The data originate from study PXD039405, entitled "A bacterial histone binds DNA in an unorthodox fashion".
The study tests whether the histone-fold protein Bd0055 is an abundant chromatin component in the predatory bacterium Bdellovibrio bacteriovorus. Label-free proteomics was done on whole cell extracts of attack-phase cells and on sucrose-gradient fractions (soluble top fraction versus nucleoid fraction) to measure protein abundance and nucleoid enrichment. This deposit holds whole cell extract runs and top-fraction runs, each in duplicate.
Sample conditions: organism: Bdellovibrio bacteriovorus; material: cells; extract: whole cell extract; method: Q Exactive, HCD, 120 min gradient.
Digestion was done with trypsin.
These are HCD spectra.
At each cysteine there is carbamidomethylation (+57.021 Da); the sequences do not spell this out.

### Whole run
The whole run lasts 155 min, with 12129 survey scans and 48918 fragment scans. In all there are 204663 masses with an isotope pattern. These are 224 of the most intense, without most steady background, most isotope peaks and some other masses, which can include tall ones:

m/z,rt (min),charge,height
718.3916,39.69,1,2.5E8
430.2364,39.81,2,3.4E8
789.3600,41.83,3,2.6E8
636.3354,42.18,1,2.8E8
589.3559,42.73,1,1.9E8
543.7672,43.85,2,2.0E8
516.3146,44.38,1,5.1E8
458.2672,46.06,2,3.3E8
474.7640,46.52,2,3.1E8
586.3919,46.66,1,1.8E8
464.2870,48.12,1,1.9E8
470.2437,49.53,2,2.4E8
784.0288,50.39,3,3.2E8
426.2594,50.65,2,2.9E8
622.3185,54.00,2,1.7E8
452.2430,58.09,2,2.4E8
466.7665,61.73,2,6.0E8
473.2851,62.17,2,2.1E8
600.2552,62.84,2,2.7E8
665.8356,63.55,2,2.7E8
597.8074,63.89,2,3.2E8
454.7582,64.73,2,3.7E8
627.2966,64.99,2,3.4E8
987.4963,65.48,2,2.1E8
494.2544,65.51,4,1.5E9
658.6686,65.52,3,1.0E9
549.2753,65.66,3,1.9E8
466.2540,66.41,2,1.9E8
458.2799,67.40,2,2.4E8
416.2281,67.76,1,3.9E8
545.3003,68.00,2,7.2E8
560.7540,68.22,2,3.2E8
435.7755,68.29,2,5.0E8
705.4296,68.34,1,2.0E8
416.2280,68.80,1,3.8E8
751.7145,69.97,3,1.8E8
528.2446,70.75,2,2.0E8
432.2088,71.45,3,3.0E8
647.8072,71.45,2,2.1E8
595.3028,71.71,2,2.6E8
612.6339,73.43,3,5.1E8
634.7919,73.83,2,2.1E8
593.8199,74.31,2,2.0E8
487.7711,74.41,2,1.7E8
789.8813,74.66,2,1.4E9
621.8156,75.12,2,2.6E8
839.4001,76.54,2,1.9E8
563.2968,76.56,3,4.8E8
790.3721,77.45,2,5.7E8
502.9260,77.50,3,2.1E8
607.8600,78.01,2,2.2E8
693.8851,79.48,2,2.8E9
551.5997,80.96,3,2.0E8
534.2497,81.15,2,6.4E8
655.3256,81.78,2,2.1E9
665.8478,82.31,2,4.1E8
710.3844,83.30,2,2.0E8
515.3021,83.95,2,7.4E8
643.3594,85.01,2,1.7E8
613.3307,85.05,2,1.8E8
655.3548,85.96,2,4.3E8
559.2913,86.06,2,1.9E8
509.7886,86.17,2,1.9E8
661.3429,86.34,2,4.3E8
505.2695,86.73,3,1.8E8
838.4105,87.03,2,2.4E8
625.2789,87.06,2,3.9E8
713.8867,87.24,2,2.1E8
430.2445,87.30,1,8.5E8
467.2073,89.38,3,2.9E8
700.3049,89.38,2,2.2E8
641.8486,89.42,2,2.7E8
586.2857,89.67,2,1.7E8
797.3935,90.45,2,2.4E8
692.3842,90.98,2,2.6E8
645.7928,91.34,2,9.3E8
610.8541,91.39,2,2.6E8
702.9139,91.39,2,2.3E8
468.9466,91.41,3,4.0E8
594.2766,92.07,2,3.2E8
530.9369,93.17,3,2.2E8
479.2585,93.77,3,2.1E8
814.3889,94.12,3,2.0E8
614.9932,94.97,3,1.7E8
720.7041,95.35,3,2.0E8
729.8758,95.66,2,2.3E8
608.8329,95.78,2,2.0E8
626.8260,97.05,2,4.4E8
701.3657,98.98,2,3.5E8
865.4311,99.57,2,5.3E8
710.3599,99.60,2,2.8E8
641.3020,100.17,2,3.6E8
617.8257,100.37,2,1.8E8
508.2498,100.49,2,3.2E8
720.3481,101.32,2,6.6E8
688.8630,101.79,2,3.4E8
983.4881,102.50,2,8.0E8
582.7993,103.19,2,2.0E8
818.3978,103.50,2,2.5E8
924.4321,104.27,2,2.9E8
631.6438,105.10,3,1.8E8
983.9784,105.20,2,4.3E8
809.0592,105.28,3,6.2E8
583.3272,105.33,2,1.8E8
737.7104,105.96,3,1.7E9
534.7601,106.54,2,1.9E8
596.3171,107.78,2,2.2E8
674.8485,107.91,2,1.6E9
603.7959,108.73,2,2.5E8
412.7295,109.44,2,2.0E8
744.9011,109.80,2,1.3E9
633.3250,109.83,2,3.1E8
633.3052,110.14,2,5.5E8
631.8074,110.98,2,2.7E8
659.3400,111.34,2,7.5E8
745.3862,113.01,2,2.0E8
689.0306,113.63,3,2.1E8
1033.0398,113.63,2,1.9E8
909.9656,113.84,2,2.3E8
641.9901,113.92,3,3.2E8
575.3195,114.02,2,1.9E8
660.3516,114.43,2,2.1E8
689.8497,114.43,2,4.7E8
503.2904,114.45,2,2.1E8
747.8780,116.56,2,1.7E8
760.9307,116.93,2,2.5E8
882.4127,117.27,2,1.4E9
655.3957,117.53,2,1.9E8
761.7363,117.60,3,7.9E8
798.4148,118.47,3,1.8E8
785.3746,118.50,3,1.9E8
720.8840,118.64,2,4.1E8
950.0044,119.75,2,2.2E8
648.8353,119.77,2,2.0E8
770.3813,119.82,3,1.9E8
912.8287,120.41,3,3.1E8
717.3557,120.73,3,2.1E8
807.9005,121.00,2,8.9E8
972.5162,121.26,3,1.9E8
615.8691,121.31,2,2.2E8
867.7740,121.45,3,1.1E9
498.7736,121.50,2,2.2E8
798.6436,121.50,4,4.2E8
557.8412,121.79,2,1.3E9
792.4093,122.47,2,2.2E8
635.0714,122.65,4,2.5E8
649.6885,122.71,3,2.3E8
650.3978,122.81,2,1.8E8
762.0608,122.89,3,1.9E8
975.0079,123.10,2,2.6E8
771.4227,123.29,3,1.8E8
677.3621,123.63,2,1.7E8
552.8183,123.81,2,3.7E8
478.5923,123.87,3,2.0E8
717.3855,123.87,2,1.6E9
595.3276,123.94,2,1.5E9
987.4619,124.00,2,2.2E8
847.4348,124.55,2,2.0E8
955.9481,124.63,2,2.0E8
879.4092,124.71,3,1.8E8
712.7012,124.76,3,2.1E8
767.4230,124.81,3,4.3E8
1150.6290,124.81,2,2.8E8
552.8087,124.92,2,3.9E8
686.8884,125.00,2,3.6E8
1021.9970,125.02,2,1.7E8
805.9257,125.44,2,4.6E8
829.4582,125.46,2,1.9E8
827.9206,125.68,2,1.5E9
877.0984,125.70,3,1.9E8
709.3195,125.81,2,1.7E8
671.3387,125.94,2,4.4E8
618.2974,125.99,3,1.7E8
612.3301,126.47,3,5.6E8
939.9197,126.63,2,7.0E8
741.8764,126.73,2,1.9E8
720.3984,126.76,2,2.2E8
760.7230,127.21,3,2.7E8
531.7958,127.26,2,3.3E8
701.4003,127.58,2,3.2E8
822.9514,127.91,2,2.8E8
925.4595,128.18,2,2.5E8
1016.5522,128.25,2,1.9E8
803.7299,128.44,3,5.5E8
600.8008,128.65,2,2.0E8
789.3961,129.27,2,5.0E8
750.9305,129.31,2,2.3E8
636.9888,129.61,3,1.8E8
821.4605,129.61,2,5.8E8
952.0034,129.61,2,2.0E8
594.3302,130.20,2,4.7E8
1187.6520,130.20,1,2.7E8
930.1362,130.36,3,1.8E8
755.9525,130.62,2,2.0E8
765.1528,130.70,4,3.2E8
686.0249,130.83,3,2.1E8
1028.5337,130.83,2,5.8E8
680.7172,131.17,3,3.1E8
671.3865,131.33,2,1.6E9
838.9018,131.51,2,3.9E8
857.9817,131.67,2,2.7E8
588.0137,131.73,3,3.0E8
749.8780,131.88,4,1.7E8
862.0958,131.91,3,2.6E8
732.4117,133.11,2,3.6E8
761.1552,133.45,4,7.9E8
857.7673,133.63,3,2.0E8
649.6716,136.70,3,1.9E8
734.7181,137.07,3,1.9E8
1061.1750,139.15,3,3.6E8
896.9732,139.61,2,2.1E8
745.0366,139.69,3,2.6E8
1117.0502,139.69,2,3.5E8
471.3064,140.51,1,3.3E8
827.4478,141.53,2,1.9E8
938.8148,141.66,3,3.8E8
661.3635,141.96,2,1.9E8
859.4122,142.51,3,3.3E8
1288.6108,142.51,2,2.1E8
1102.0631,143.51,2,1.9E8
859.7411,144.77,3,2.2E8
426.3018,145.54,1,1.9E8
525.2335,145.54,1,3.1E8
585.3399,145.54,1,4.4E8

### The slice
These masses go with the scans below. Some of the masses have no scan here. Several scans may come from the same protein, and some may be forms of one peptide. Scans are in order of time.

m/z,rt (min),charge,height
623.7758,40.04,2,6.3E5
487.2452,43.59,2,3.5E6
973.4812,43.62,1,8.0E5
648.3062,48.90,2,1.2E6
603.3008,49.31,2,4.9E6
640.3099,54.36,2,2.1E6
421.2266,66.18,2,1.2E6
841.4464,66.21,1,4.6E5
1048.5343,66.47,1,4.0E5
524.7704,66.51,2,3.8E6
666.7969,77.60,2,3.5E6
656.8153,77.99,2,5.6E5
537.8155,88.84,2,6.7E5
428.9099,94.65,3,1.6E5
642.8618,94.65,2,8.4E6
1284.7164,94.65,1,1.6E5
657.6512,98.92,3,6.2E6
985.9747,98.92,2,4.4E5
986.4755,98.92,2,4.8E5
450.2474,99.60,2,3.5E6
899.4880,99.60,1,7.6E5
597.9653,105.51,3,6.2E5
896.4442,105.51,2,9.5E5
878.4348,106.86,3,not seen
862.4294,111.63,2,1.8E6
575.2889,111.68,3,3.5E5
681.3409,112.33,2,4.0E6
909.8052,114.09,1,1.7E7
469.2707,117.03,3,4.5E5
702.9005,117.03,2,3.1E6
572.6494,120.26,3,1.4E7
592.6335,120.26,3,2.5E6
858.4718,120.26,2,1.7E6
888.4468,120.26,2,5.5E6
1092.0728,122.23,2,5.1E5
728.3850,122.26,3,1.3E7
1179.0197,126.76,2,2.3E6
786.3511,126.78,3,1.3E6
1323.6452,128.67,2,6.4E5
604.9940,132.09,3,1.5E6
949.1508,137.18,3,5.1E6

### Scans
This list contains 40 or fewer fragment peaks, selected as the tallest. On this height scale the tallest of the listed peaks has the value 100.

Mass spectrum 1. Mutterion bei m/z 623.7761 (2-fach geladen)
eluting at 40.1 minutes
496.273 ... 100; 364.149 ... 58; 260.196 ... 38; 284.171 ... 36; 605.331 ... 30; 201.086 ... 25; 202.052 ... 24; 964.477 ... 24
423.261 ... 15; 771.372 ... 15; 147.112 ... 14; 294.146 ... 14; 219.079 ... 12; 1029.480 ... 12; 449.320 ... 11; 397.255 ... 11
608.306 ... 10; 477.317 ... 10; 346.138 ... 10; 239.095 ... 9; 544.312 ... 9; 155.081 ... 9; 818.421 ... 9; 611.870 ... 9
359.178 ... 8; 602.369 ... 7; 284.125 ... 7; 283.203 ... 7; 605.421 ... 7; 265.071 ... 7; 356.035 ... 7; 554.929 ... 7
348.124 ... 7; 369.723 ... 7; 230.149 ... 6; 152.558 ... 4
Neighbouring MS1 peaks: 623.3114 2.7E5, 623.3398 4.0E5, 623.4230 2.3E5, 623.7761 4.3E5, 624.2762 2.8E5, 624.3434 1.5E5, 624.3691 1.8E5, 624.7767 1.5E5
Best match: AM(ox)EQYNTVM(ox)K (prob. 90%)
Fragment annotation: 147.112 y1; 155.081 b2-64; 219.079 b2; 230.149 y2-64; 284.125 b3-64; 294.146 y2; 348.124 b3; 608.306 y5; 771.372 y6; 964.477 y8-64

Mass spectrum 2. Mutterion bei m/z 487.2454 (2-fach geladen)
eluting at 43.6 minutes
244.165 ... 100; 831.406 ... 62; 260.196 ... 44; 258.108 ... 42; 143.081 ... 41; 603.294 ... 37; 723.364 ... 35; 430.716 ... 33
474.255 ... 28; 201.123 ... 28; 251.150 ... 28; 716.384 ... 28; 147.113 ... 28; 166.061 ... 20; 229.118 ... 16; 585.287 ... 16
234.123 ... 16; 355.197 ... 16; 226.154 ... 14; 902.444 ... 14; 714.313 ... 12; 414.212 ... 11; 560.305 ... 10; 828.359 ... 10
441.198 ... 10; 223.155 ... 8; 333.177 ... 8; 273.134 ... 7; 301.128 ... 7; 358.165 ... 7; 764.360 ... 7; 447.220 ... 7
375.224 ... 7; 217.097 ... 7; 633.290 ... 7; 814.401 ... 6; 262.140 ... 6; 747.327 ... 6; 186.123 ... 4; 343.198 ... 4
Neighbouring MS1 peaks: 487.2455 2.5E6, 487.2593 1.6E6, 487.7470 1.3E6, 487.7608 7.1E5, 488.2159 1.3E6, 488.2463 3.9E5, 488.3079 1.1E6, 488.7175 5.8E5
Best match: AADLETEPK (prob. 99%)
Fragment annotation: 143.081 b2; 147.113 y1; 226.154 y2-18; 229.118 y4-17^2; 244.165 y2; 258.108 b3; 355.197 y3-18; 474.255 y4; 585.287 y5-18; 603.294 y5; 716.384 y6; 831.406 y7; 902.444 y8
Probably mixed in: IHYLNADK (2+), giving 251.150 b2; 262.140 y2; 333.177 y3; 414.212 b3; 447.220 y4; 560.305 y5; 723.364 y6

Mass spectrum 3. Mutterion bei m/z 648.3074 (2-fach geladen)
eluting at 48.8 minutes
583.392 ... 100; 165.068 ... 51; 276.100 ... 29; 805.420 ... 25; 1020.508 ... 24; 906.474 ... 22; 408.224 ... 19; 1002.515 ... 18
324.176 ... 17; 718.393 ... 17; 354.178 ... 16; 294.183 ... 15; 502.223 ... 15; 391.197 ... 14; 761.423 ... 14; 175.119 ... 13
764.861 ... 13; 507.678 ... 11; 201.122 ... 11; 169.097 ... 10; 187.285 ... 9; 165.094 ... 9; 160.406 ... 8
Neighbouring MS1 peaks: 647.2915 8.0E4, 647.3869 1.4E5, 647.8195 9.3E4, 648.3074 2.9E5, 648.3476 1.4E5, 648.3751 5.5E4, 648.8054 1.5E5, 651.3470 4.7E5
Best match: M(ox)QNTSAPAANFK (prob. 99%)
Fragment annotation: 169.097 AP internal; 276.100 b2; 294.183 y2; 324.176 y6^2; 354.178 PAAN internal; 391.197 y3-17; 408.224 y3; 718.393 y7; 805.420 y8; 906.474 y9; 1002.515 y10-18; 1020.508 y10

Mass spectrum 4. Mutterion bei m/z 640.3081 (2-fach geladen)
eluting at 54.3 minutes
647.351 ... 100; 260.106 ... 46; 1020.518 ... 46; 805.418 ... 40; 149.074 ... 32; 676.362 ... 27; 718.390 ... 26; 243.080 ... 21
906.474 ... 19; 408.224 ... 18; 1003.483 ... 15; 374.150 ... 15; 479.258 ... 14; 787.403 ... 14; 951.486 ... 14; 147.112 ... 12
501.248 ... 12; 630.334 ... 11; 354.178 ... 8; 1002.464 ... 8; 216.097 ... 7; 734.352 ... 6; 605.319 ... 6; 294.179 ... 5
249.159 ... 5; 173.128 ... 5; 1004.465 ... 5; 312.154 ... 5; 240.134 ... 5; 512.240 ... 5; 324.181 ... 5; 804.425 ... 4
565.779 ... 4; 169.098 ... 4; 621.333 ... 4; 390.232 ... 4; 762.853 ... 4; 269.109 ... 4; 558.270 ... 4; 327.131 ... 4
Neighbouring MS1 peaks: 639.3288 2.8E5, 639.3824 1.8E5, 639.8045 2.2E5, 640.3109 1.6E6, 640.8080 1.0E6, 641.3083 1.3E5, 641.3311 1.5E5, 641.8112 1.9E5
Against scan 3, the neutral mass is about 16.00 Da lighter. The peaks in common include scan 3's y2, y3, y6^2, y7, y8, y9 and y10. Moved by the same mass: that scan's b2 to 260.106.
Best match: MQNTSAPAANFK (prob. 99%)
Fragment annotation: 147.112 y1; 169.098 AP internal; 216.097 NT internal; 240.134 APA internal; 243.080 b2-17; 260.106 b2; 294.179 y2; 324.181 y6^2; 354.178 PAAN internal; 374.150 b3; 408.224 y3; 479.258 y4; 501.248 PAANF internal; 565.779 y11-18^2; 630.334 y6-17; 647.351 y6; 718.390 y7; 787.403 y8-18; 805.418 y8; 906.474 y9; 1003.483 y10-17; 1020.518 y10
Probably mixed in: ISEFQASQTAAK (2+), giving 390.232 y4; 676.362 y7; 804.425 y8; 951.486 y9

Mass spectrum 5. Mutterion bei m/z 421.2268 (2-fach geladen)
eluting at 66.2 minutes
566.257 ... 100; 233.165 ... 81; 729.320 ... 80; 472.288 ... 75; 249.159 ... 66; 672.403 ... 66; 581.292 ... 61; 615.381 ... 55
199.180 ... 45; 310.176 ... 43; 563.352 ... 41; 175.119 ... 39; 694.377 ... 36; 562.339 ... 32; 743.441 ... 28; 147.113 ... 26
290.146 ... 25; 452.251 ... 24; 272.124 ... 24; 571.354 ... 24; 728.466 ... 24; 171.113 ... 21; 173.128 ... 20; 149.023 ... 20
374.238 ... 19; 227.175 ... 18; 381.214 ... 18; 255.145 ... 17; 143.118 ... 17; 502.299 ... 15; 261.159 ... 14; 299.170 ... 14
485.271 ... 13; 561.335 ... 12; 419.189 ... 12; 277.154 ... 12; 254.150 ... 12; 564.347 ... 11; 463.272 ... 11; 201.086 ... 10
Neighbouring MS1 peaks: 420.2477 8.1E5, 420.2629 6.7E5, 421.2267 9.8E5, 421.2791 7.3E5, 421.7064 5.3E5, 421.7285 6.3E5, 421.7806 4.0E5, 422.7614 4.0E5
Best match: FLEAAYK (prob. 99%)
Fragment annotation: 147.113 y1; 233.165 a2; 261.159 b2; 272.124 EAA internal; 310.176 y2; 381.214 y3; 452.251 y4; 581.292 y5; 694.377 y6
Probably mixed in: ILIQGVAK (2+), giving 227.175 b2; 374.238 y4; 502.299 y5; 615.381 y6; 728.466 y7

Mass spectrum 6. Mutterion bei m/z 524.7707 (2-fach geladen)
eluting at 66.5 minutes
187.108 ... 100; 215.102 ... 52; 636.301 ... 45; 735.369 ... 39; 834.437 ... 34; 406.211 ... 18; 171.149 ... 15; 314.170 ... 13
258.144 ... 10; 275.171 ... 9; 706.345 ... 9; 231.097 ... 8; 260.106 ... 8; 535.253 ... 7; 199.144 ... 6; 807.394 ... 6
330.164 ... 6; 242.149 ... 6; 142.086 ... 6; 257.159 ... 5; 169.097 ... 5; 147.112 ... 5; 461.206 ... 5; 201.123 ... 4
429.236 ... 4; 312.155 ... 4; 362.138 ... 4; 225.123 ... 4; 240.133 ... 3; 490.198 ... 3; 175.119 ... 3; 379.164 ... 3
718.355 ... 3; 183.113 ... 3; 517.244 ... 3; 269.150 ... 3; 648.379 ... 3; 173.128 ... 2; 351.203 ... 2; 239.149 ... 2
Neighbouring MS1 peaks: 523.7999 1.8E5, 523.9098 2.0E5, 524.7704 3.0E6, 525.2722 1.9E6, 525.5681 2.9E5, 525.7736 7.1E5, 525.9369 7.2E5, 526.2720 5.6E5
Best match: DVVVTEMQK (prob. 99%)
Fragment annotation: 147.112 y1; 171.149 VV-28 internal; 173.128 VT-28 internal; 183.113 VT-18 internal; 187.108 a2; 199.144 VV internal; 201.123 VT internal; 215.102 b2; 231.097 TE internal; 257.159 y2-18; 258.144 y2-17; 260.106 MQ internal; 275.171 y2; 312.155 VTE-18 internal; 314.170 b3; 330.164 VTE internal; 362.138 TEM internal; 406.211 y3; 429.236 VVTE internal; 461.206 VTEM internal; 490.198 TEMQ internal; 517.244 y4-18; 535.253 y4; 636.301 y5; 735.369 y6; 834.437 y7

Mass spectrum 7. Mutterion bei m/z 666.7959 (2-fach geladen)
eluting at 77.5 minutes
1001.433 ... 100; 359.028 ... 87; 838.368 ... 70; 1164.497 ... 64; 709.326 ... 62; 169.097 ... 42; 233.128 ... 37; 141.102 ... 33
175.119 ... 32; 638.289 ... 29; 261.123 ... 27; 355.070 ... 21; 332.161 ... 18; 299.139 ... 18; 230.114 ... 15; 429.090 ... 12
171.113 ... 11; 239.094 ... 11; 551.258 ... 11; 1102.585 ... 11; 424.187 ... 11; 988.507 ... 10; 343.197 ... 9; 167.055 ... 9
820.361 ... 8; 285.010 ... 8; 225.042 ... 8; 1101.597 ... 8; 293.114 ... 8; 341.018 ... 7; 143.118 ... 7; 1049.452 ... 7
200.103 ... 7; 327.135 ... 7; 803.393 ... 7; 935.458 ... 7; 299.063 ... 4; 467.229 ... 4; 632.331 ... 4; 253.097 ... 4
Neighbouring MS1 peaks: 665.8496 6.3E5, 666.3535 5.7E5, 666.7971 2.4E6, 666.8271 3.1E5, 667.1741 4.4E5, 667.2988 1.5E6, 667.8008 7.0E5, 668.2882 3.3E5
Best match: APYYEASFNDR (prob. 99%)
Fragment annotation: 141.102 a2; 169.097 b2; 175.119 y1; 233.128 PY-28 internal; 261.123 PY internal; 293.114 YE internal; 299.139 YY-28 internal; 327.135 YY internal; 332.161 b3; 424.187 PYY internal; 551.258 y4; 638.289 y5; 709.326 y6; 820.361 y7-18; 838.368 y7; 1001.433 y8; 1164.497 y9

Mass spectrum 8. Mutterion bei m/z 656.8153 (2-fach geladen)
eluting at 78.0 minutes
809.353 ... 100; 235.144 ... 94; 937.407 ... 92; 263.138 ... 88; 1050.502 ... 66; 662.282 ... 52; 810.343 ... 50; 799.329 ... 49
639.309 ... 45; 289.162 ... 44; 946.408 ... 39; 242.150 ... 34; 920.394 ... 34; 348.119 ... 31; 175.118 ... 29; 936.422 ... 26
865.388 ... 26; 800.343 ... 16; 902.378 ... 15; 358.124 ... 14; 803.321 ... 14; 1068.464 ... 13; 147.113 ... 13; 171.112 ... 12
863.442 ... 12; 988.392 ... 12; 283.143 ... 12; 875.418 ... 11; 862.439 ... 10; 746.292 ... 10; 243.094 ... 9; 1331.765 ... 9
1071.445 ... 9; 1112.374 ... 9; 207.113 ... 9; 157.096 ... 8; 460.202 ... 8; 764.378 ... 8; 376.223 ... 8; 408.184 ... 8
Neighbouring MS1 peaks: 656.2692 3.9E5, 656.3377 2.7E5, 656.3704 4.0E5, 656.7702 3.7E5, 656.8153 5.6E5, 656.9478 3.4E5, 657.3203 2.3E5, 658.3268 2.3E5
Best match: VYIQFNSGDNR (prob. 99%)
Fragment annotation: 175.118 y1; 235.144 a2; 242.150 IQ internal; 263.138 b2; 289.162 y2; 376.223 b3; 460.202 y8-18^2; 662.282 y6; 809.353 y7; 937.407 y8; 1050.502 y9

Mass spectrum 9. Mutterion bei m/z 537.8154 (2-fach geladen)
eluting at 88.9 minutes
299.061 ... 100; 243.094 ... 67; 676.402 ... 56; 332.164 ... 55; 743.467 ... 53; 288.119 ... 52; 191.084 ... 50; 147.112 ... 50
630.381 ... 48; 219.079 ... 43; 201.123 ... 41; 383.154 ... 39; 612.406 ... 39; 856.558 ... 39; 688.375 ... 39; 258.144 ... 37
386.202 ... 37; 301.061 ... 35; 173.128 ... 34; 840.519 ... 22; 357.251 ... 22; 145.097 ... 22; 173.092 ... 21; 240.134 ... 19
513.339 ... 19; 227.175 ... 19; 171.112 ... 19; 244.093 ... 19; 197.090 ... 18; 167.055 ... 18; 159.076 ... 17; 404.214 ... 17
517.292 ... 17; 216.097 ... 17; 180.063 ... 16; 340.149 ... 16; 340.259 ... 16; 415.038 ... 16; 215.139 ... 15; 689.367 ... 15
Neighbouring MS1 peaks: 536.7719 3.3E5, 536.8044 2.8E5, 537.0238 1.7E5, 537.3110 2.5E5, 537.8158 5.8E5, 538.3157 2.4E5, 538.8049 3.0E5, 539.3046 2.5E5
Best match: M(ox)ALILIEQK (prob. 99%)
Fragment annotation: 147.112 y1; 191.084 a2; 219.079 b2; 258.144 y2-17; 332.164 b3; 340.259 LIL internal; 386.202 y3-18; 404.214 y3; 517.292 y4; 630.381 y5; 743.467 y6; 856.558 y7

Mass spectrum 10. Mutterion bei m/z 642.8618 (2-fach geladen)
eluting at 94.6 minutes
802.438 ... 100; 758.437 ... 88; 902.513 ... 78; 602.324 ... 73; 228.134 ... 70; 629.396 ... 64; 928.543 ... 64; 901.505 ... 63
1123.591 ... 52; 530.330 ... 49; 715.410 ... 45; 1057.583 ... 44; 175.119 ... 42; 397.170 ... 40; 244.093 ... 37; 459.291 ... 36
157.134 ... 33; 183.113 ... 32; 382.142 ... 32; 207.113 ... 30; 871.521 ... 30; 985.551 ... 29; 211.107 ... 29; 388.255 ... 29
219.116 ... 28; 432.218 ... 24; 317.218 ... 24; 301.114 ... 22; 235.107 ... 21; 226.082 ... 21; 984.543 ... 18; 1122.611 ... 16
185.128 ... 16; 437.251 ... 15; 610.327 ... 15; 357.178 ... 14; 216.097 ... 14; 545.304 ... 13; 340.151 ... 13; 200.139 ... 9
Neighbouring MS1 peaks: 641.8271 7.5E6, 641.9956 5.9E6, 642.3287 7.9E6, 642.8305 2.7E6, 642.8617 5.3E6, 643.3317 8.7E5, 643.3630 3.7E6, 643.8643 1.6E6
Best match: LNEGLEVAAAGLK (prob. 99%)
Fragment annotation: 200.139 a2; 211.107 b2-17; 216.097 NE-28 internal; 226.082 NE-18 internal; 228.134 b2; 244.093 NE internal; 301.114 NEG internal; 317.218 y3; 340.151 b3-17; 357.178 b3; 388.255 y4; 397.170 b4-17; 459.291 y5; 530.330 y6; 629.396 y7; 758.437 y8; 871.521 y9; 928.543 y10; 1057.583 y11
Probably mixed in: AYM(ox)VSLGIAADR (2+), giving 175.119 y1; 235.107 b2; 382.142 b3; 432.218 y4; 545.304 y5; 602.324 y6; 715.410 y7; 802.438 y8; 901.505 y9

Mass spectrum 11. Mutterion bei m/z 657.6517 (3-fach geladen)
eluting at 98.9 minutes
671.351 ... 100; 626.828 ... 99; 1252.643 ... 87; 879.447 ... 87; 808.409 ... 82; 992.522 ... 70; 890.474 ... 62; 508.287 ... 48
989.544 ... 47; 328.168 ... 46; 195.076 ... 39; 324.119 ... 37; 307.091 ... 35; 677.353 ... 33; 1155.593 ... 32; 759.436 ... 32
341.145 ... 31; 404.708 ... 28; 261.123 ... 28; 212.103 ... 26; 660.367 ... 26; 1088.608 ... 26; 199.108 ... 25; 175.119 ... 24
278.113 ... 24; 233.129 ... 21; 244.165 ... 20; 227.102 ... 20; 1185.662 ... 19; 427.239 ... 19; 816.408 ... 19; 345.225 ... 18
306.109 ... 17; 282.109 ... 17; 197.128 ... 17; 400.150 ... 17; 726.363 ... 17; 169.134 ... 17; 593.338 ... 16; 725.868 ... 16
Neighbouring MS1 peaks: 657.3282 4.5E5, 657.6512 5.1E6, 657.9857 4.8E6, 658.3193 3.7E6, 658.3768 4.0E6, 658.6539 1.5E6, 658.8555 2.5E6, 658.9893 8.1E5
Best match: NPEYNTPYLAHYYIGR (prob. 99%)
Fragment annotation: 175.119 y1; 195.076 b2-17; 199.108 TP internal; 212.103 b2; 227.102 PE internal; 233.129 PY-28 internal; 261.123 PY internal; 278.113 YN internal; 324.119 b3-17; 341.145 b3; 345.225 y3; 404.708 y6^2; 508.287 y4; 626.828 y10^2; 671.351 y5; 677.353 y11^2; 808.409 y6; 879.447 y7; 992.522 y8; 1155.593 y9; 1252.643 y10

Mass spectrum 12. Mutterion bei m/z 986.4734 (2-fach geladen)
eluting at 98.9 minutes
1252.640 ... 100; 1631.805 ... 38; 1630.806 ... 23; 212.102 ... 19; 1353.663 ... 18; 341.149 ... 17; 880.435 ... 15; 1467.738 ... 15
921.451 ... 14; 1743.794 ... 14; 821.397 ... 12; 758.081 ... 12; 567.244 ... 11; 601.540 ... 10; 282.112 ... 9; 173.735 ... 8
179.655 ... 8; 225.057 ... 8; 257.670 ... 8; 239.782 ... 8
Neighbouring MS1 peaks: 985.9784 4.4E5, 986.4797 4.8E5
Best match: NPEYNTPYLAHYYIGR as its M+1 isotope (prob. 90%)
Fragment annotation: 212.102 b2; 341.149 b3; 880.435 y14^2; 1252.640 y10; 1467.738 y12; 1630.806 y13; 1631.805 y13 M+1

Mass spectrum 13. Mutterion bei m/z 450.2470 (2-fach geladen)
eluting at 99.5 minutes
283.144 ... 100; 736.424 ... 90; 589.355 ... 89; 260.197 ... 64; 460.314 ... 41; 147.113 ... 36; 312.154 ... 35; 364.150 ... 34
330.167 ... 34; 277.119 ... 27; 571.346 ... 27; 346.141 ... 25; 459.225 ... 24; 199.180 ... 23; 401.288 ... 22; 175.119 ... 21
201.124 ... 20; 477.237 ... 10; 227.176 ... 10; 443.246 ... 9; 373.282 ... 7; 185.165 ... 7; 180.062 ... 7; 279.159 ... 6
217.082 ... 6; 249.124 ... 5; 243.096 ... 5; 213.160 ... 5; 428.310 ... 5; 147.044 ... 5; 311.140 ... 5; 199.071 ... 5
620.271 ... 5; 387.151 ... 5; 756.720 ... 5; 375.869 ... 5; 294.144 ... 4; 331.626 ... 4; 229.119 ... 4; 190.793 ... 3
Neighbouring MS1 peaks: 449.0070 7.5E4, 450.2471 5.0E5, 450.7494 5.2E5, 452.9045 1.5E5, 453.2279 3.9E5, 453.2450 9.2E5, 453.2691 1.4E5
Best match: YFESLLK (prob. 99%)
Fragment annotation: 147.113 y1; 199.071 ES-18 internal; 199.180 LL-28 internal; 201.124 SL internal; 217.082 ES internal; 227.176 LL internal; 249.124 FE-28 internal; 260.197 y2; 277.119 FE internal; 283.144 a2; 311.140 b2; 312.154 ESL-18 internal; 330.167 ESL internal; 346.141 FES-18 internal; 364.150 FES internal; 373.282 y3; 460.314 y4; 477.237 FESL internal; 571.346 y5-18; 589.355 y5; 736.424 y6

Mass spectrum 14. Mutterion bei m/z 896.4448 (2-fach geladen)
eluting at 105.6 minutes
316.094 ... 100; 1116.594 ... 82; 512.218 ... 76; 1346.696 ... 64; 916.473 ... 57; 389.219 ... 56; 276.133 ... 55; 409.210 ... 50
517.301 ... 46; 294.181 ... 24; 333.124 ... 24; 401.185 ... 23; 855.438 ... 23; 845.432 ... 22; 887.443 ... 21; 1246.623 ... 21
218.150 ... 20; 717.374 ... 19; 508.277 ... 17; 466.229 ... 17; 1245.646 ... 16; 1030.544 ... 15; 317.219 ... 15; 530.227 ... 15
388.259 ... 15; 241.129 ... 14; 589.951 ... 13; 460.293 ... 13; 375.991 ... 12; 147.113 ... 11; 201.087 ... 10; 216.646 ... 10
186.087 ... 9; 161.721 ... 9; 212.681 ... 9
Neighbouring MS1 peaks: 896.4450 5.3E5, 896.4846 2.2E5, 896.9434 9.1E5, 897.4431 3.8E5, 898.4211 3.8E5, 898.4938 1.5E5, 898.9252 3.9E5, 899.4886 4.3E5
Best match: QGM(ox)ITESLAQAEEAVAK (prob. 99%)
Fragment annotation: 147.113 y1; 186.087 b2; 201.087 AE internal; 218.150 y2; 316.094 b3-17; 317.219 y3; 333.124 b3; 388.259 y4; 517.301 y5; 530.227 b5-17; 717.374 y7; 845.432 y8; 887.443 p-18^2; 916.473 y9; 1116.594 y11; 1245.646 y12; 1346.696 y13

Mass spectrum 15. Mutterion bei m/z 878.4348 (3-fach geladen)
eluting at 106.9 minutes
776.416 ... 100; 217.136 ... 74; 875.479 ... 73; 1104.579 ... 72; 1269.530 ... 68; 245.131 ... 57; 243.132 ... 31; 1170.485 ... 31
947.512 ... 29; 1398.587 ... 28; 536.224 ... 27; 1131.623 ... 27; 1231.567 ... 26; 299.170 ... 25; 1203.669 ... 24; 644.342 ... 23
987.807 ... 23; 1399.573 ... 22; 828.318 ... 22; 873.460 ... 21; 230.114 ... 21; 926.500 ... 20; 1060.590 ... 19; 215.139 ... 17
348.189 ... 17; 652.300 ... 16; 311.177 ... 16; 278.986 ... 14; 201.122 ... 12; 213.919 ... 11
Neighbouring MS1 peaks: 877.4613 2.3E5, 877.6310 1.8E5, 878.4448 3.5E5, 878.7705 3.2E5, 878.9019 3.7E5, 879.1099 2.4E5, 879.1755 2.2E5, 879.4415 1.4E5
Best match: not identified

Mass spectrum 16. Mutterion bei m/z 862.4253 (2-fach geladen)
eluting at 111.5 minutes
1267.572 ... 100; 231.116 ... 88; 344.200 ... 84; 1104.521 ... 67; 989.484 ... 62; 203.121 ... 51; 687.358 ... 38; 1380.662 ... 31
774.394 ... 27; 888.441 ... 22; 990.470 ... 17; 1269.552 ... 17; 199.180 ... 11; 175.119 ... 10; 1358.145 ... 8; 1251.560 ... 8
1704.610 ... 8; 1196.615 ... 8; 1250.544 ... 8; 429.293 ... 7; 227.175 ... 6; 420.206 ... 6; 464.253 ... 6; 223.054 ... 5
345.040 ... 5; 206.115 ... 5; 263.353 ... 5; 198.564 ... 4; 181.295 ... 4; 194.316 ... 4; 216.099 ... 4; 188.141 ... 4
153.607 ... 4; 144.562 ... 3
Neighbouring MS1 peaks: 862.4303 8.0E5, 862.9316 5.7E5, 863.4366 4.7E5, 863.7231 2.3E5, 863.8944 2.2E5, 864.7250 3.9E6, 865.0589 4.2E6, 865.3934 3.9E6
Best match: MVLIYDTNSPAVNMR (prob. 99%)
Fragment annotation: 175.119 y1; 199.180 LI-28 internal; 203.121 a2; 216.099 TN internal; 227.175 LI internal; 231.116 b2; 344.200 b3; 420.206 y3; 687.358 y6; 774.394 y7; 888.441 y8; 989.484 y9; 1104.521 y10; 1250.544 y11-17; 1267.572 y11; 1380.662 y12

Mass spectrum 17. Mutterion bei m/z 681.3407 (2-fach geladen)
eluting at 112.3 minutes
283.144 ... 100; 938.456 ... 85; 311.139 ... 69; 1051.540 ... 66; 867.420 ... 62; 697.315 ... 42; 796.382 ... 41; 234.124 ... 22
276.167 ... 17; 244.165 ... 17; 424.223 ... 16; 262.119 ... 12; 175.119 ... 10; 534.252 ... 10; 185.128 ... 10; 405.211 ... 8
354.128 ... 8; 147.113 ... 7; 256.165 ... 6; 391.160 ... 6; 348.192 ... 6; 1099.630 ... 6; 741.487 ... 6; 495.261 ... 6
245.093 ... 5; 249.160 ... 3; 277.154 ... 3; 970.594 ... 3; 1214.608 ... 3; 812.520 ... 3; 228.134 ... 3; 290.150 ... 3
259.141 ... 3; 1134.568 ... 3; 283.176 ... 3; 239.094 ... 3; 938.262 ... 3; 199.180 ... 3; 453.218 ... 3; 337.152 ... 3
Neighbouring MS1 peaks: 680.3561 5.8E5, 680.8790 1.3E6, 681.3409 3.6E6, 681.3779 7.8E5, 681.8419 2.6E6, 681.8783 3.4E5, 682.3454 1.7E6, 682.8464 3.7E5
Best match: FYLAAVYEETR (prob. 99%)
Fragment annotation: 175.119 y1; 185.128 LA internal; 249.160 YL-28 internal; 256.165 LAA internal; 259.141 y2-17; 276.167 y2; 277.154 YL internal; 283.144 a2; 311.139 b2; 348.192 YLA internal; 405.211 y3; 424.223 b3; 495.261 b4; 534.252 y4; 697.315 y5; 796.382 y6; 867.420 y7; 938.456 y8; 1051.540 y9; 1214.608 y10

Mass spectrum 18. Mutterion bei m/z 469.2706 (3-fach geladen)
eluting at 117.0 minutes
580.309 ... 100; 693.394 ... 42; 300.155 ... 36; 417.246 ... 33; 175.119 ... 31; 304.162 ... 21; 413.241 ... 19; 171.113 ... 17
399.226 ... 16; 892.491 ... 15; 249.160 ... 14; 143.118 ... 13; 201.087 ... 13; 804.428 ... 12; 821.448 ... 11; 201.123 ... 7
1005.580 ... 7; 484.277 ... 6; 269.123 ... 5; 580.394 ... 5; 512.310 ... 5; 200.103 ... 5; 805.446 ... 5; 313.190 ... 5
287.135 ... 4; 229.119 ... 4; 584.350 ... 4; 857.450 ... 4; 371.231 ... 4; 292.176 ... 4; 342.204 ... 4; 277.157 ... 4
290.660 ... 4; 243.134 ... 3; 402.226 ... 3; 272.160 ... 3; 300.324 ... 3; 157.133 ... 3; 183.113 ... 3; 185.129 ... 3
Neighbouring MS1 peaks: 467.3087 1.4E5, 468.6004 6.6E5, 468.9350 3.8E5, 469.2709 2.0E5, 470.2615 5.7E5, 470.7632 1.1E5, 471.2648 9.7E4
Best match: VAEVLAQIYIER as its M+2 isotope (prob. 99%)
Fragment annotation: 143.118 a2; 157.133 LA-28 internal; 171.113 b2; 175.119 y1; 185.129 LA internal; 200.103 AQ internal; 201.087 AE internal; 201.123 EV-28 internal; 229.119 EV internal; 243.134 IE internal; 249.160 IY-28 internal; 272.160 a3; 277.157 IY internal; 287.135 y2-17; 290.660 y4^2; 300.155 b3; 304.162 y2; 313.190 LAQ internal; 342.204 EVL internal; 371.231 a4; 399.226 b4; 402.226 y6-18^2; 413.241 AEVL internal; 417.246 y3; 512.310 b5; 580.309 y4; 693.394 y5; 804.428 y6-17; 821.448 y6; 892.491 y7; 1005.580 y8

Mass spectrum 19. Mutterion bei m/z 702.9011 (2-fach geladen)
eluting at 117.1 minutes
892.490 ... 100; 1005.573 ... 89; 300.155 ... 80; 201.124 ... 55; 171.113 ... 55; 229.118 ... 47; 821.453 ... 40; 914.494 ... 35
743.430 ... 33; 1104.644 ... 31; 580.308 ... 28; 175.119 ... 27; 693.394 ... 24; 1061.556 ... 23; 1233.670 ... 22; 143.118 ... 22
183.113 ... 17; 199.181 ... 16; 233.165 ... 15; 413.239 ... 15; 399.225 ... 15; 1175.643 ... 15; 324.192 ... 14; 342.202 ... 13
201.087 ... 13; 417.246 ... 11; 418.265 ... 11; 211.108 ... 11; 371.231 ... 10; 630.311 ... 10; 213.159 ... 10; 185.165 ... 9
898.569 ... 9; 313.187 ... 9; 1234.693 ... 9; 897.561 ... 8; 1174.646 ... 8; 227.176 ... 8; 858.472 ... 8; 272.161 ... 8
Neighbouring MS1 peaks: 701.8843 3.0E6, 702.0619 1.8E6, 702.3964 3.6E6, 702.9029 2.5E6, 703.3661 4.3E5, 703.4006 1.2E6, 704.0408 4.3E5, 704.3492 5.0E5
Best match: VAEVLAQIYIER as its M+1 isotope (prob. 99%)
Fragment annotation: 143.118 a2; 171.113 b2; 175.119 y1; 185.165 VL-28 internal; 201.087 AE internal; 201.124 EV-28 internal; 211.108 EV-18 internal; 213.159 VL internal; 229.118 EV internal; 272.161 a3; 300.155 b3; 313.187 LAQ internal; 324.192 EVL-18 internal; 342.202 EVL internal; 371.231 a4; 399.225 b4; 413.239 AEVL internal; 417.246 y3; 580.308 y4; 693.394 y5; 821.453 y6; 892.490 y7; 1005.573 y8; 1104.644 y9

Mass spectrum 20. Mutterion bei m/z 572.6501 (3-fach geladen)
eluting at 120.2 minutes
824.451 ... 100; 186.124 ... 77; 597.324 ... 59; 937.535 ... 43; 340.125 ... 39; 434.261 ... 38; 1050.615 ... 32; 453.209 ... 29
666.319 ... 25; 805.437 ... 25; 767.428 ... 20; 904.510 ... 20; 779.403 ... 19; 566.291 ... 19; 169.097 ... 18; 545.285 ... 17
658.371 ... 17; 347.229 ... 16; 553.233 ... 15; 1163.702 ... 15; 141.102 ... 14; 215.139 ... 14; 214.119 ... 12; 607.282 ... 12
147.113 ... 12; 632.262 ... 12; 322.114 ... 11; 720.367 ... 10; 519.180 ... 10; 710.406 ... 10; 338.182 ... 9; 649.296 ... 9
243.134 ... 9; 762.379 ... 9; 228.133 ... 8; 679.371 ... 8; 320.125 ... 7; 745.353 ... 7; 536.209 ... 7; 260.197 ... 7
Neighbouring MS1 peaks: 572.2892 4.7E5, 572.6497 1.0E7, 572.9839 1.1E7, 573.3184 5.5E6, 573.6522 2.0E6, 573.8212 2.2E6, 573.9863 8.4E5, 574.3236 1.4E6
Best match: NVDSHLLLGGLYSSLK (prob. 99%)
Fragment annotation: 147.113 y1; 186.124 a2; 214.119 b2; 228.133 LGG internal; 260.197 y2; 322.114 DSH-18 internal; 338.182 SHL internal; 340.125 DSH internal; 347.229 y3; 434.261 y4; 453.209 DSHL internal; 536.209 b5-17; 553.233 b5; 597.324 y5; 649.296 b6-17; 666.319 b6; 710.406 y6; 720.367 b14-17^2; 762.379 b7-17; 767.428 y7; 779.403 b7; 824.451 y8; 937.535 y9; 1050.615 y10; 1163.702 y11

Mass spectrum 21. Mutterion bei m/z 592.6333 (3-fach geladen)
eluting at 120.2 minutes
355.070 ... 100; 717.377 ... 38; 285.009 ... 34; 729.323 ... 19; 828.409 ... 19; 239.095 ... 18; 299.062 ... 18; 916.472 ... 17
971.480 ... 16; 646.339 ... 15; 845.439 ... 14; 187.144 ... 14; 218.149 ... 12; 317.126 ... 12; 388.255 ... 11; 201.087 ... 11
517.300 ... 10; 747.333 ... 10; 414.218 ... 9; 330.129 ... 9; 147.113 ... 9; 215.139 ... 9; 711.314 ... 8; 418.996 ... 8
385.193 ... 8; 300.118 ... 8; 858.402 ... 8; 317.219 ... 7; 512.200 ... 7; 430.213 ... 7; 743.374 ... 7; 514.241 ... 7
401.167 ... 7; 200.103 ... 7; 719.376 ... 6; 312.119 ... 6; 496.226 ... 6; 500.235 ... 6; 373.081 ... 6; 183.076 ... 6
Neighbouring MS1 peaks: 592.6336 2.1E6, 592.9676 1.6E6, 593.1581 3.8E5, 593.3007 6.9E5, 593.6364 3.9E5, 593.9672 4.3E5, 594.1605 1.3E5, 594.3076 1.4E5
Relative to scan 14, this peptide measures about 16.00 Da lighter. The peaks in common include scan 14's y1, y2, y3, y4, y5, y7, y8 and y9. Moved by the same mass: scan 14's b3 to 317.126.
Best match: QGMITESLAQAEEAVAK (prob. 99%)
Fragment annotation: 147.113 y1; 218.149 y2; 312.119 AEE-18 internal; 317.126 b3; 317.219 y3; 330.129 AEE internal; 388.255 y4; 401.167 AEEA internal; 414.218 y8-18^2; 430.213 b4; 517.300 y5; 646.339 y6; 717.377 y7; 729.323 b7-18; 747.333 b7; 828.409 y8-17; 845.439 y8; 916.472 y9

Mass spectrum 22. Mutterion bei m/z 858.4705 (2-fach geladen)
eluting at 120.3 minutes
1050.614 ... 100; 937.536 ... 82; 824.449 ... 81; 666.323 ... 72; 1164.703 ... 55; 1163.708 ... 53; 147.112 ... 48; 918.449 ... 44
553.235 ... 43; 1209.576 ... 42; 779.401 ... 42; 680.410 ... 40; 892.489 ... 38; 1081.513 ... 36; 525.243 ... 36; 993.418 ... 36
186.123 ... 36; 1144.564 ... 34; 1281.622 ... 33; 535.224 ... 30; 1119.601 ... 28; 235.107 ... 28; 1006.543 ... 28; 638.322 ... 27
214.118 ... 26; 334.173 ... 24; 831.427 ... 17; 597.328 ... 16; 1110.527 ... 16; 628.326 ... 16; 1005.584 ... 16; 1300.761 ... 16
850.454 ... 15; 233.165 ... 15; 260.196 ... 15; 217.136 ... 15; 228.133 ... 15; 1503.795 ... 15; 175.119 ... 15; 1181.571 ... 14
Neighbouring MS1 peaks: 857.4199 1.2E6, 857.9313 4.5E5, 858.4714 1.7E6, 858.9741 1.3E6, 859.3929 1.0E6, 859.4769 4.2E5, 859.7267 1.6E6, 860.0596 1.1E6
The same neutral mass as scan 20, at another charge and at about the same time. The peaks in common include that scan's b7, y1, y2, y5, y8, y9, y10 and y11.
Best match: NVDSHLLLGGLYSSLK (prob. 99%)
Fragment annotation: 147.112 y1; 186.123 a2; 214.118 b2; 228.133 LGG internal; 260.196 y2; 334.173 GLY internal; 525.243 a5; 535.224 b5-18; 553.235 b5; 597.328 y5; 638.322 a6; 666.323 b6; 779.401 b7; 824.449 y8; 892.489 b8; 937.536 y9; 1050.614 y10; 1119.601 b11; 1163.708 y11; 1164.703 y11 M+1; 1300.761 y12

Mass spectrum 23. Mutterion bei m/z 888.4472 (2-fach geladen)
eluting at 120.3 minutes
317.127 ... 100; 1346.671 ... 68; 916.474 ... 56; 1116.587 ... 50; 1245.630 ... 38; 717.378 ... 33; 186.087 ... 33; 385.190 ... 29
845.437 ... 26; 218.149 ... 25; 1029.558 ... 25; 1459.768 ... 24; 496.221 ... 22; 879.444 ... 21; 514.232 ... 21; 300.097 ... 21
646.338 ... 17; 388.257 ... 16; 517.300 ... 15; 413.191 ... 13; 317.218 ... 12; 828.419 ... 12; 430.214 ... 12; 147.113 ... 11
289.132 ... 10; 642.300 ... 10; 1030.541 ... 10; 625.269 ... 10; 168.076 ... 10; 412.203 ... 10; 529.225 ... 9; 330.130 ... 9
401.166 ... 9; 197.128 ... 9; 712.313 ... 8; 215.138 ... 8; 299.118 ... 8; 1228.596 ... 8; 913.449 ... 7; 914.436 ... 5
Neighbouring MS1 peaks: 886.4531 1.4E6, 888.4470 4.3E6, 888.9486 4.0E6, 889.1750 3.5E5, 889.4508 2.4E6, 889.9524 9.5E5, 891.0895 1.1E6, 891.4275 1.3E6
Same neutral mass as scan 21, in a different charge state and at about the same time. The peaks in common include that scan's y2, y3, y4, y5, y6, y7, y8 and y9.
Best match: QGMITESLAQAEEAVAK (prob. 99%)
Fragment annotation: 147.113 y1; 168.076 b2-18; 186.087 b2; 197.128 IT-18 internal; 215.138 IT internal; 218.149 y2; 289.132 a3; 299.118 b3-18; 300.097 b3-17; 317.127 b3; 317.218 y3; 330.130 AEE internal; 388.257 y4; 401.166 AEEA internal; 412.203 b4-18; 430.214 b4; 514.232 b5-17; 517.300 y5; 646.338 y6; 717.378 y7; 845.437 y8; 879.444 p-18^2; 913.449 b9-18; 914.436 b9-17; 916.474 y9; 1029.558 y10; 1116.587 y11; 1228.596 y12-17; 1245.630 y12; 1346.671 y13; 1459.768 y14

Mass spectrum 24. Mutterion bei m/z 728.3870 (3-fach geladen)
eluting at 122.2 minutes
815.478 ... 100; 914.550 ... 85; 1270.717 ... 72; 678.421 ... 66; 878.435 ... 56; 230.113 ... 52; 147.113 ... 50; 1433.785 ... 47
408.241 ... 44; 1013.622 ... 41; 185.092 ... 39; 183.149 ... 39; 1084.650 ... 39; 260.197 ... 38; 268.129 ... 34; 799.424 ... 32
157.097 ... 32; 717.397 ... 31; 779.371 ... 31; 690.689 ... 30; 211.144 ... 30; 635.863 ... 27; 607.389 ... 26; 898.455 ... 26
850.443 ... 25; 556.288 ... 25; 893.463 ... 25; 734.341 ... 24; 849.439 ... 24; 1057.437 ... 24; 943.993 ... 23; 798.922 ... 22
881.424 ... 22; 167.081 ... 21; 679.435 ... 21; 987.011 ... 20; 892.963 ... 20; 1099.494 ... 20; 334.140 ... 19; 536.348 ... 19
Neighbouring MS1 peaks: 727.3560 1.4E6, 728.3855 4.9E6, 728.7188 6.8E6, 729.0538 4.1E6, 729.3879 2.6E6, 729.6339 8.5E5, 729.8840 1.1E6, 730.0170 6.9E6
Best match: IPSTSTYYGEAVVHAAYLLK (prob. 99%)
Fragment annotation: 147.113 y1; 157.097 PS-28 internal; 167.081 PS-18 internal; 183.149 a2; 185.092 PS internal; 211.144 b2; 260.197 y2; 408.241 y7^2; 536.348 y4; 607.389 y5; 635.863 y12^2; 678.421 y6; 690.689 y19^3; 717.397 y13^2; 798.922 y14^2; 799.424 y14^2 M+1; 815.478 y7; 849.439 y15^2; 892.963 y16^2; 893.463 y16^2 M+1; 914.550 y8; 987.011 y18^2; 1013.622 y9; 1084.650 y10; 1099.494 b10; 1270.717 y12; 1433.785 y13

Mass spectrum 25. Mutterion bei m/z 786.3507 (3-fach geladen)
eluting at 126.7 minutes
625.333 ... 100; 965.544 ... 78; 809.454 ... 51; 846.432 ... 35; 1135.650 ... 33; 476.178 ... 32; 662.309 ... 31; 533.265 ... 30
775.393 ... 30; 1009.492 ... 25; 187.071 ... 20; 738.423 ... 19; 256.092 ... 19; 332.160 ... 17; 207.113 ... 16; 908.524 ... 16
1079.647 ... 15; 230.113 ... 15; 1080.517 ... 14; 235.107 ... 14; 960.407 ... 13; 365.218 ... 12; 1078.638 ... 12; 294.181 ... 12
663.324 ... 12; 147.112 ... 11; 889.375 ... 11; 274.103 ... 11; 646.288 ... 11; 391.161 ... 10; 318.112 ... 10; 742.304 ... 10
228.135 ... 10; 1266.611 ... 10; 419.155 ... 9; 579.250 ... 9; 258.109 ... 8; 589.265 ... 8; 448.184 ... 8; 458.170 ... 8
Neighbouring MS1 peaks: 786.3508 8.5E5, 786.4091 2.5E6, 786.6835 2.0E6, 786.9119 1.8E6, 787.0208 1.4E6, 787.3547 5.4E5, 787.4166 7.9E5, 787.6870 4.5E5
Best match: TQADYYFAMGEAYALEGNSQK (prob. 99%)
Fragment annotation: 147.112 y1; 230.113 b2; 258.109 GEA internal; 318.112 MGE internal; 533.265 y5; 662.309 y6; 742.304 b6; 775.393 y7; 846.432 y8; 889.375 b7; 960.407 b8; 1009.492 y9; 1080.517 y10; 1266.611 y12
Probably mixed in: EGSYGLGVALPYAFK (2+), giving 187.071 b2; 274.103 b3; 294.181 y2; 365.218 y3; 625.333 y5; 809.454 y7; 908.524 y8; 965.544 y9; 1135.650 y11

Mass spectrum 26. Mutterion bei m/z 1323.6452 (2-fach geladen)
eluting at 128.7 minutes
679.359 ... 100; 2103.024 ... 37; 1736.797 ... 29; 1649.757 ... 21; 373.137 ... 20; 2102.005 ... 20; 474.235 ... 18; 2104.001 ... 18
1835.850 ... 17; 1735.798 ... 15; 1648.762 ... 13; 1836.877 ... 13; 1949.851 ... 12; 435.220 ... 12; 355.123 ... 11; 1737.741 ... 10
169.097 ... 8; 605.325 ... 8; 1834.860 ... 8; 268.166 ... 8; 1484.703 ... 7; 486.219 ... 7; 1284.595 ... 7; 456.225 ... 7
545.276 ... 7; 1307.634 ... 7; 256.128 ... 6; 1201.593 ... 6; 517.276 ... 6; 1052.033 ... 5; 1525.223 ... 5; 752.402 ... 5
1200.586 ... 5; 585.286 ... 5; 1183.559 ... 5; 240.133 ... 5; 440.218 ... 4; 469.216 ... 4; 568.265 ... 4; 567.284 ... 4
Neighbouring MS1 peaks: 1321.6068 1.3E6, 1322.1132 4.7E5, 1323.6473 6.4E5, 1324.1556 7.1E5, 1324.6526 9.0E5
Best match: APASFAPAVVSPEDNGAASLDPLYMR (prob. 90%)
Fragment annotation: 169.097 b2; 240.133 b3; 256.128 PAS internal; 268.166 PAV internal; 456.225 b5-18; 469.216 y3; 474.235 b5; 517.276 a6; 545.276 b6; 679.359 y5; 1307.634 y12; 1648.762 y15; 1649.757 y15 M+1; 1735.798 y16; 1736.797 y16 M+1; 1834.860 y17; 1835.850 b20-17; 2102.005 y20; 2103.024 y20 M+1

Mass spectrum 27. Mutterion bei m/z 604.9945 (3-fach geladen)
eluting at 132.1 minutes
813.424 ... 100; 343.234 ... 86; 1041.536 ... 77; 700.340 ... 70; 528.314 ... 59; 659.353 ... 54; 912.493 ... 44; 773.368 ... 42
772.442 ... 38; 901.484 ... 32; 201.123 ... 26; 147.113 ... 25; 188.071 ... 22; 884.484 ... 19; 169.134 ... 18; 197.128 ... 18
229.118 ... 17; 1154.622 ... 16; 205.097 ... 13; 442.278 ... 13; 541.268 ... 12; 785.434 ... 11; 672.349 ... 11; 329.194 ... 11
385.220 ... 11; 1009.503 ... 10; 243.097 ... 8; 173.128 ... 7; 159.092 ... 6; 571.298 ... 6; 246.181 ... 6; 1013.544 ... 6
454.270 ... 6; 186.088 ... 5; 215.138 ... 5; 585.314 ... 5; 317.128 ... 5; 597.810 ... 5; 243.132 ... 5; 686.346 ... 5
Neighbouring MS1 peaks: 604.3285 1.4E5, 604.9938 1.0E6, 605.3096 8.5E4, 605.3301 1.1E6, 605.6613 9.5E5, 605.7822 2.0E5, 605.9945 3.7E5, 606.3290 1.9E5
Best match: DIRWELVELMGQPVK (prob. 99%)
Fragment annotation: 147.113 y1; 159.092 immonium W; 169.134 PV-28 internal; 186.088 GQ internal; 197.128 PV internal; 201.123 a2; 215.138 EL-28 internal; 229.118 b2; 243.132 EL internal; 246.181 y2; 317.128 MGQ internal; 343.234 y3; 385.220 b3; 454.270 y4-17; 528.314 y5; 571.298 b4; 585.314 IRWE internal; 659.353 y6; 672.349 a5; 700.340 b5; 772.442 y7; 785.434 a6; 813.424 b6; 901.484 y8; 912.493 b7; 1013.544 a8; 1041.536 b8; 1154.622 b9

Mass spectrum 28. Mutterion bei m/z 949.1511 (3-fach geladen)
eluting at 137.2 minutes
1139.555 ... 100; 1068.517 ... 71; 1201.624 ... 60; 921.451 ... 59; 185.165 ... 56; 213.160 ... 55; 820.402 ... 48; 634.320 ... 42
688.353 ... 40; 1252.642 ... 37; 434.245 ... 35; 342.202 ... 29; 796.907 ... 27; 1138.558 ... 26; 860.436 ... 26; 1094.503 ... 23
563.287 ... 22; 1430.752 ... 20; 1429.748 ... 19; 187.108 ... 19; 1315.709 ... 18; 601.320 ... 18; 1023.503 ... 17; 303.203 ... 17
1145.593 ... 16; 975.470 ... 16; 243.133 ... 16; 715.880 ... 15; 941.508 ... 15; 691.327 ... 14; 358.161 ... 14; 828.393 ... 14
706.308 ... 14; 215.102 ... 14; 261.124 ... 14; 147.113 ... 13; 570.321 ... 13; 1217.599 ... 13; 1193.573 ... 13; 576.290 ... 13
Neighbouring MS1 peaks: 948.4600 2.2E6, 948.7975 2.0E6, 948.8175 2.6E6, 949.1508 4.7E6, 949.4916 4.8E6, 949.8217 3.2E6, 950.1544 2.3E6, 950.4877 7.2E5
Best match: VLELDPNHVQGLNYLAFTWAEMGVK as its M+1 isotope (prob. 99%)
Fragment annotation: 147.113 y1; 185.165 a2; 213.160 b2; 243.133 LE internal; 303.203 y3; 342.202 b3; 358.161 ELD internal; 434.245 y4; 563.287 y5; 576.290 PNHVQ internal; 634.320 y6; 796.907 b14^2; 820.402 y7; 921.451 y8; 1068.517 y9; 1139.555 y10; 1145.593 b10; 1252.642 y11; 1315.709 b12; 1429.748 b13; 1430.752 b13 M+1

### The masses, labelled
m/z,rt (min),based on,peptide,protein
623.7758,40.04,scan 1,AM(ox)EQYNTVM(ox)K,Uncharacterized protein (Q6MR73)
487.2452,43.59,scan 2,AADLETEPK,Uncharacterized protein (Q6MR73)
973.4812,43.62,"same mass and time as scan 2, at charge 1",AADLETEPK,Uncharacterized protein (Q6MR73)
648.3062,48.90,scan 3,M(ox)QNTSAPAANFK,DUF306 domain-containing protein (Q6MJW6)
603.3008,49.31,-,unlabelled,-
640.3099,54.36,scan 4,MQNTSAPAANFK,DUF306 domain-containing protein (Q6MJW6)
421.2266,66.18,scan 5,FLEAAYK,Uncharacterized protein (Q6MR73)
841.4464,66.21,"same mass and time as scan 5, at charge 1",FLEAAYK,Uncharacterized protein (Q6MR73)
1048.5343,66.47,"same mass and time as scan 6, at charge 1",DVVVTEMQK,Uncharacterized protein (Q6MR73)
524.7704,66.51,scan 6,DVVVTEMQK,Uncharacterized protein (Q6MR73)
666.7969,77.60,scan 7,APYYEASFNDR,Uncharacterized protein (Q6MR73)
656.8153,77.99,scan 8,VYIQFNSGDNR,DUF306 domain-containing protein (Q6MJW6)
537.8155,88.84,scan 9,M(ox)ALILIEQK,Uncharacterized protein (Q6MR73)
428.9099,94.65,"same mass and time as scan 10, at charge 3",LNEGLEVAAAGLK,Uncharacterized protein (Q6MR73)
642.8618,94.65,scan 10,LNEGLEVAAAGLK,Uncharacterized protein (Q6MR73)
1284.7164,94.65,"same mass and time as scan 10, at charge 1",LNEGLEVAAAGLK,Uncharacterized protein (Q6MR73)
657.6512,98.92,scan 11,NPEYNTPYLAHYYIGR,Uncharacterized protein (Q6MR73)
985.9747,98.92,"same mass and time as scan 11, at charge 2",NPEYNTPYLAHYYIGR,Uncharacterized protein (Q6MR73)
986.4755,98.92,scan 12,NPEYNTPYLAHYYIGR as its M+1 isotope,Uncharacterized protein (Q6MR73)
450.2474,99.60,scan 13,YFESLLK,Uncharacterized protein (Q6MR73)
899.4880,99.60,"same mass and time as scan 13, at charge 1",YFESLLK,Uncharacterized protein (Q6MR73)
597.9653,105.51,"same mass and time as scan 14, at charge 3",QGM(ox)ITESLAQAEEAVAK,Uncharacterized protein (Q6MR73)
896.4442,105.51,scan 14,QGM(ox)ITESLAQAEEAVAK,Uncharacterized protein (Q6MR73)
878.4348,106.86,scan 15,unlabelled,-
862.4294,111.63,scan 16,MVLIYDTNSPAVNMR,Uncharacterized protein (Q6MR73)
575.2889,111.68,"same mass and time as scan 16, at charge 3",MVLIYDTNSPAVNMR,Uncharacterized protein (Q6MR73)
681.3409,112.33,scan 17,FYLAAVYEETR,Uncharacterized protein (Q6MR73)
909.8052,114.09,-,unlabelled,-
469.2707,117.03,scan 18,VAEVLAQIYIER as its M+2 isotope,Uncharacterized protein (Q6MR73)
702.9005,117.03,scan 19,VAEVLAQIYIER as its M+1 isotope,Uncharacterized protein (Q6MR73)
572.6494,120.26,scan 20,NVDSHLLLGGLYSSLK,Uncharacterized protein (Q6MR73)
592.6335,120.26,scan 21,QGMITESLAQAEEAVAK,Uncharacterized protein (Q6MR73)
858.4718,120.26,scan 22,NVDSHLLLGGLYSSLK,Uncharacterized protein (Q6MR73)
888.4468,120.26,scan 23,QGMITESLAQAEEAVAK,Uncharacterized protein (Q6MR73)
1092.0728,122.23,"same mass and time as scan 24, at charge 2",IPSTSTYYGEAVVHAAYLLK,Uncharacterized protein (Q6MR73)
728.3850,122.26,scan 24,IPSTSTYYGEAVVHAAYLLK,Uncharacterized protein (Q6MR73)
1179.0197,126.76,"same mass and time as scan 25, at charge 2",TQADYYFAMGEAYALEGNSQK,Uncharacterized protein (Q6MR73)
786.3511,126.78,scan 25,TQADYYFAMGEAYALEGNSQK,Uncharacterized protein (Q6MR73)
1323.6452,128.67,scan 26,APASFAPAVVSPEDNGAASLDPLYMR,Uncharacterized protein (Q6MR73)
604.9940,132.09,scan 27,DIRWELVELMGQPVK,DUF306 domain-containing protein (Q6MJW6)
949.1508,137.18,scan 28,VLELDPNHVQGLNYLAFTWAEMGVK as its M+1 isotope,Uncharacterized protein (Q6MR73)

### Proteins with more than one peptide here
- Scans 1, 2, 5, 6, 7, 9, 10, 11, 12, 13, 14, 16, 17, 18, 19, 20, 21, 22, 23, 24, 25, 26 and 28: 18 peptides of Uncharacterized protein (Bd0225, Q6MR73). These scans cover residues 32-42, 45-91, 98-112, 120-136, 140-155, 160-169, 197-219, 284-295, 322-330, 354-364, 376-395, 400-412, 469-502, 543-549 and 581-589 of its 627 residues.
- Scans 3, 4, 8 and 27: 3 peptides of DUF306 domain-containing protein (Bd2650, Q6MJW6). These scans cover residues 1-27 and 36-46 of its 124 residues.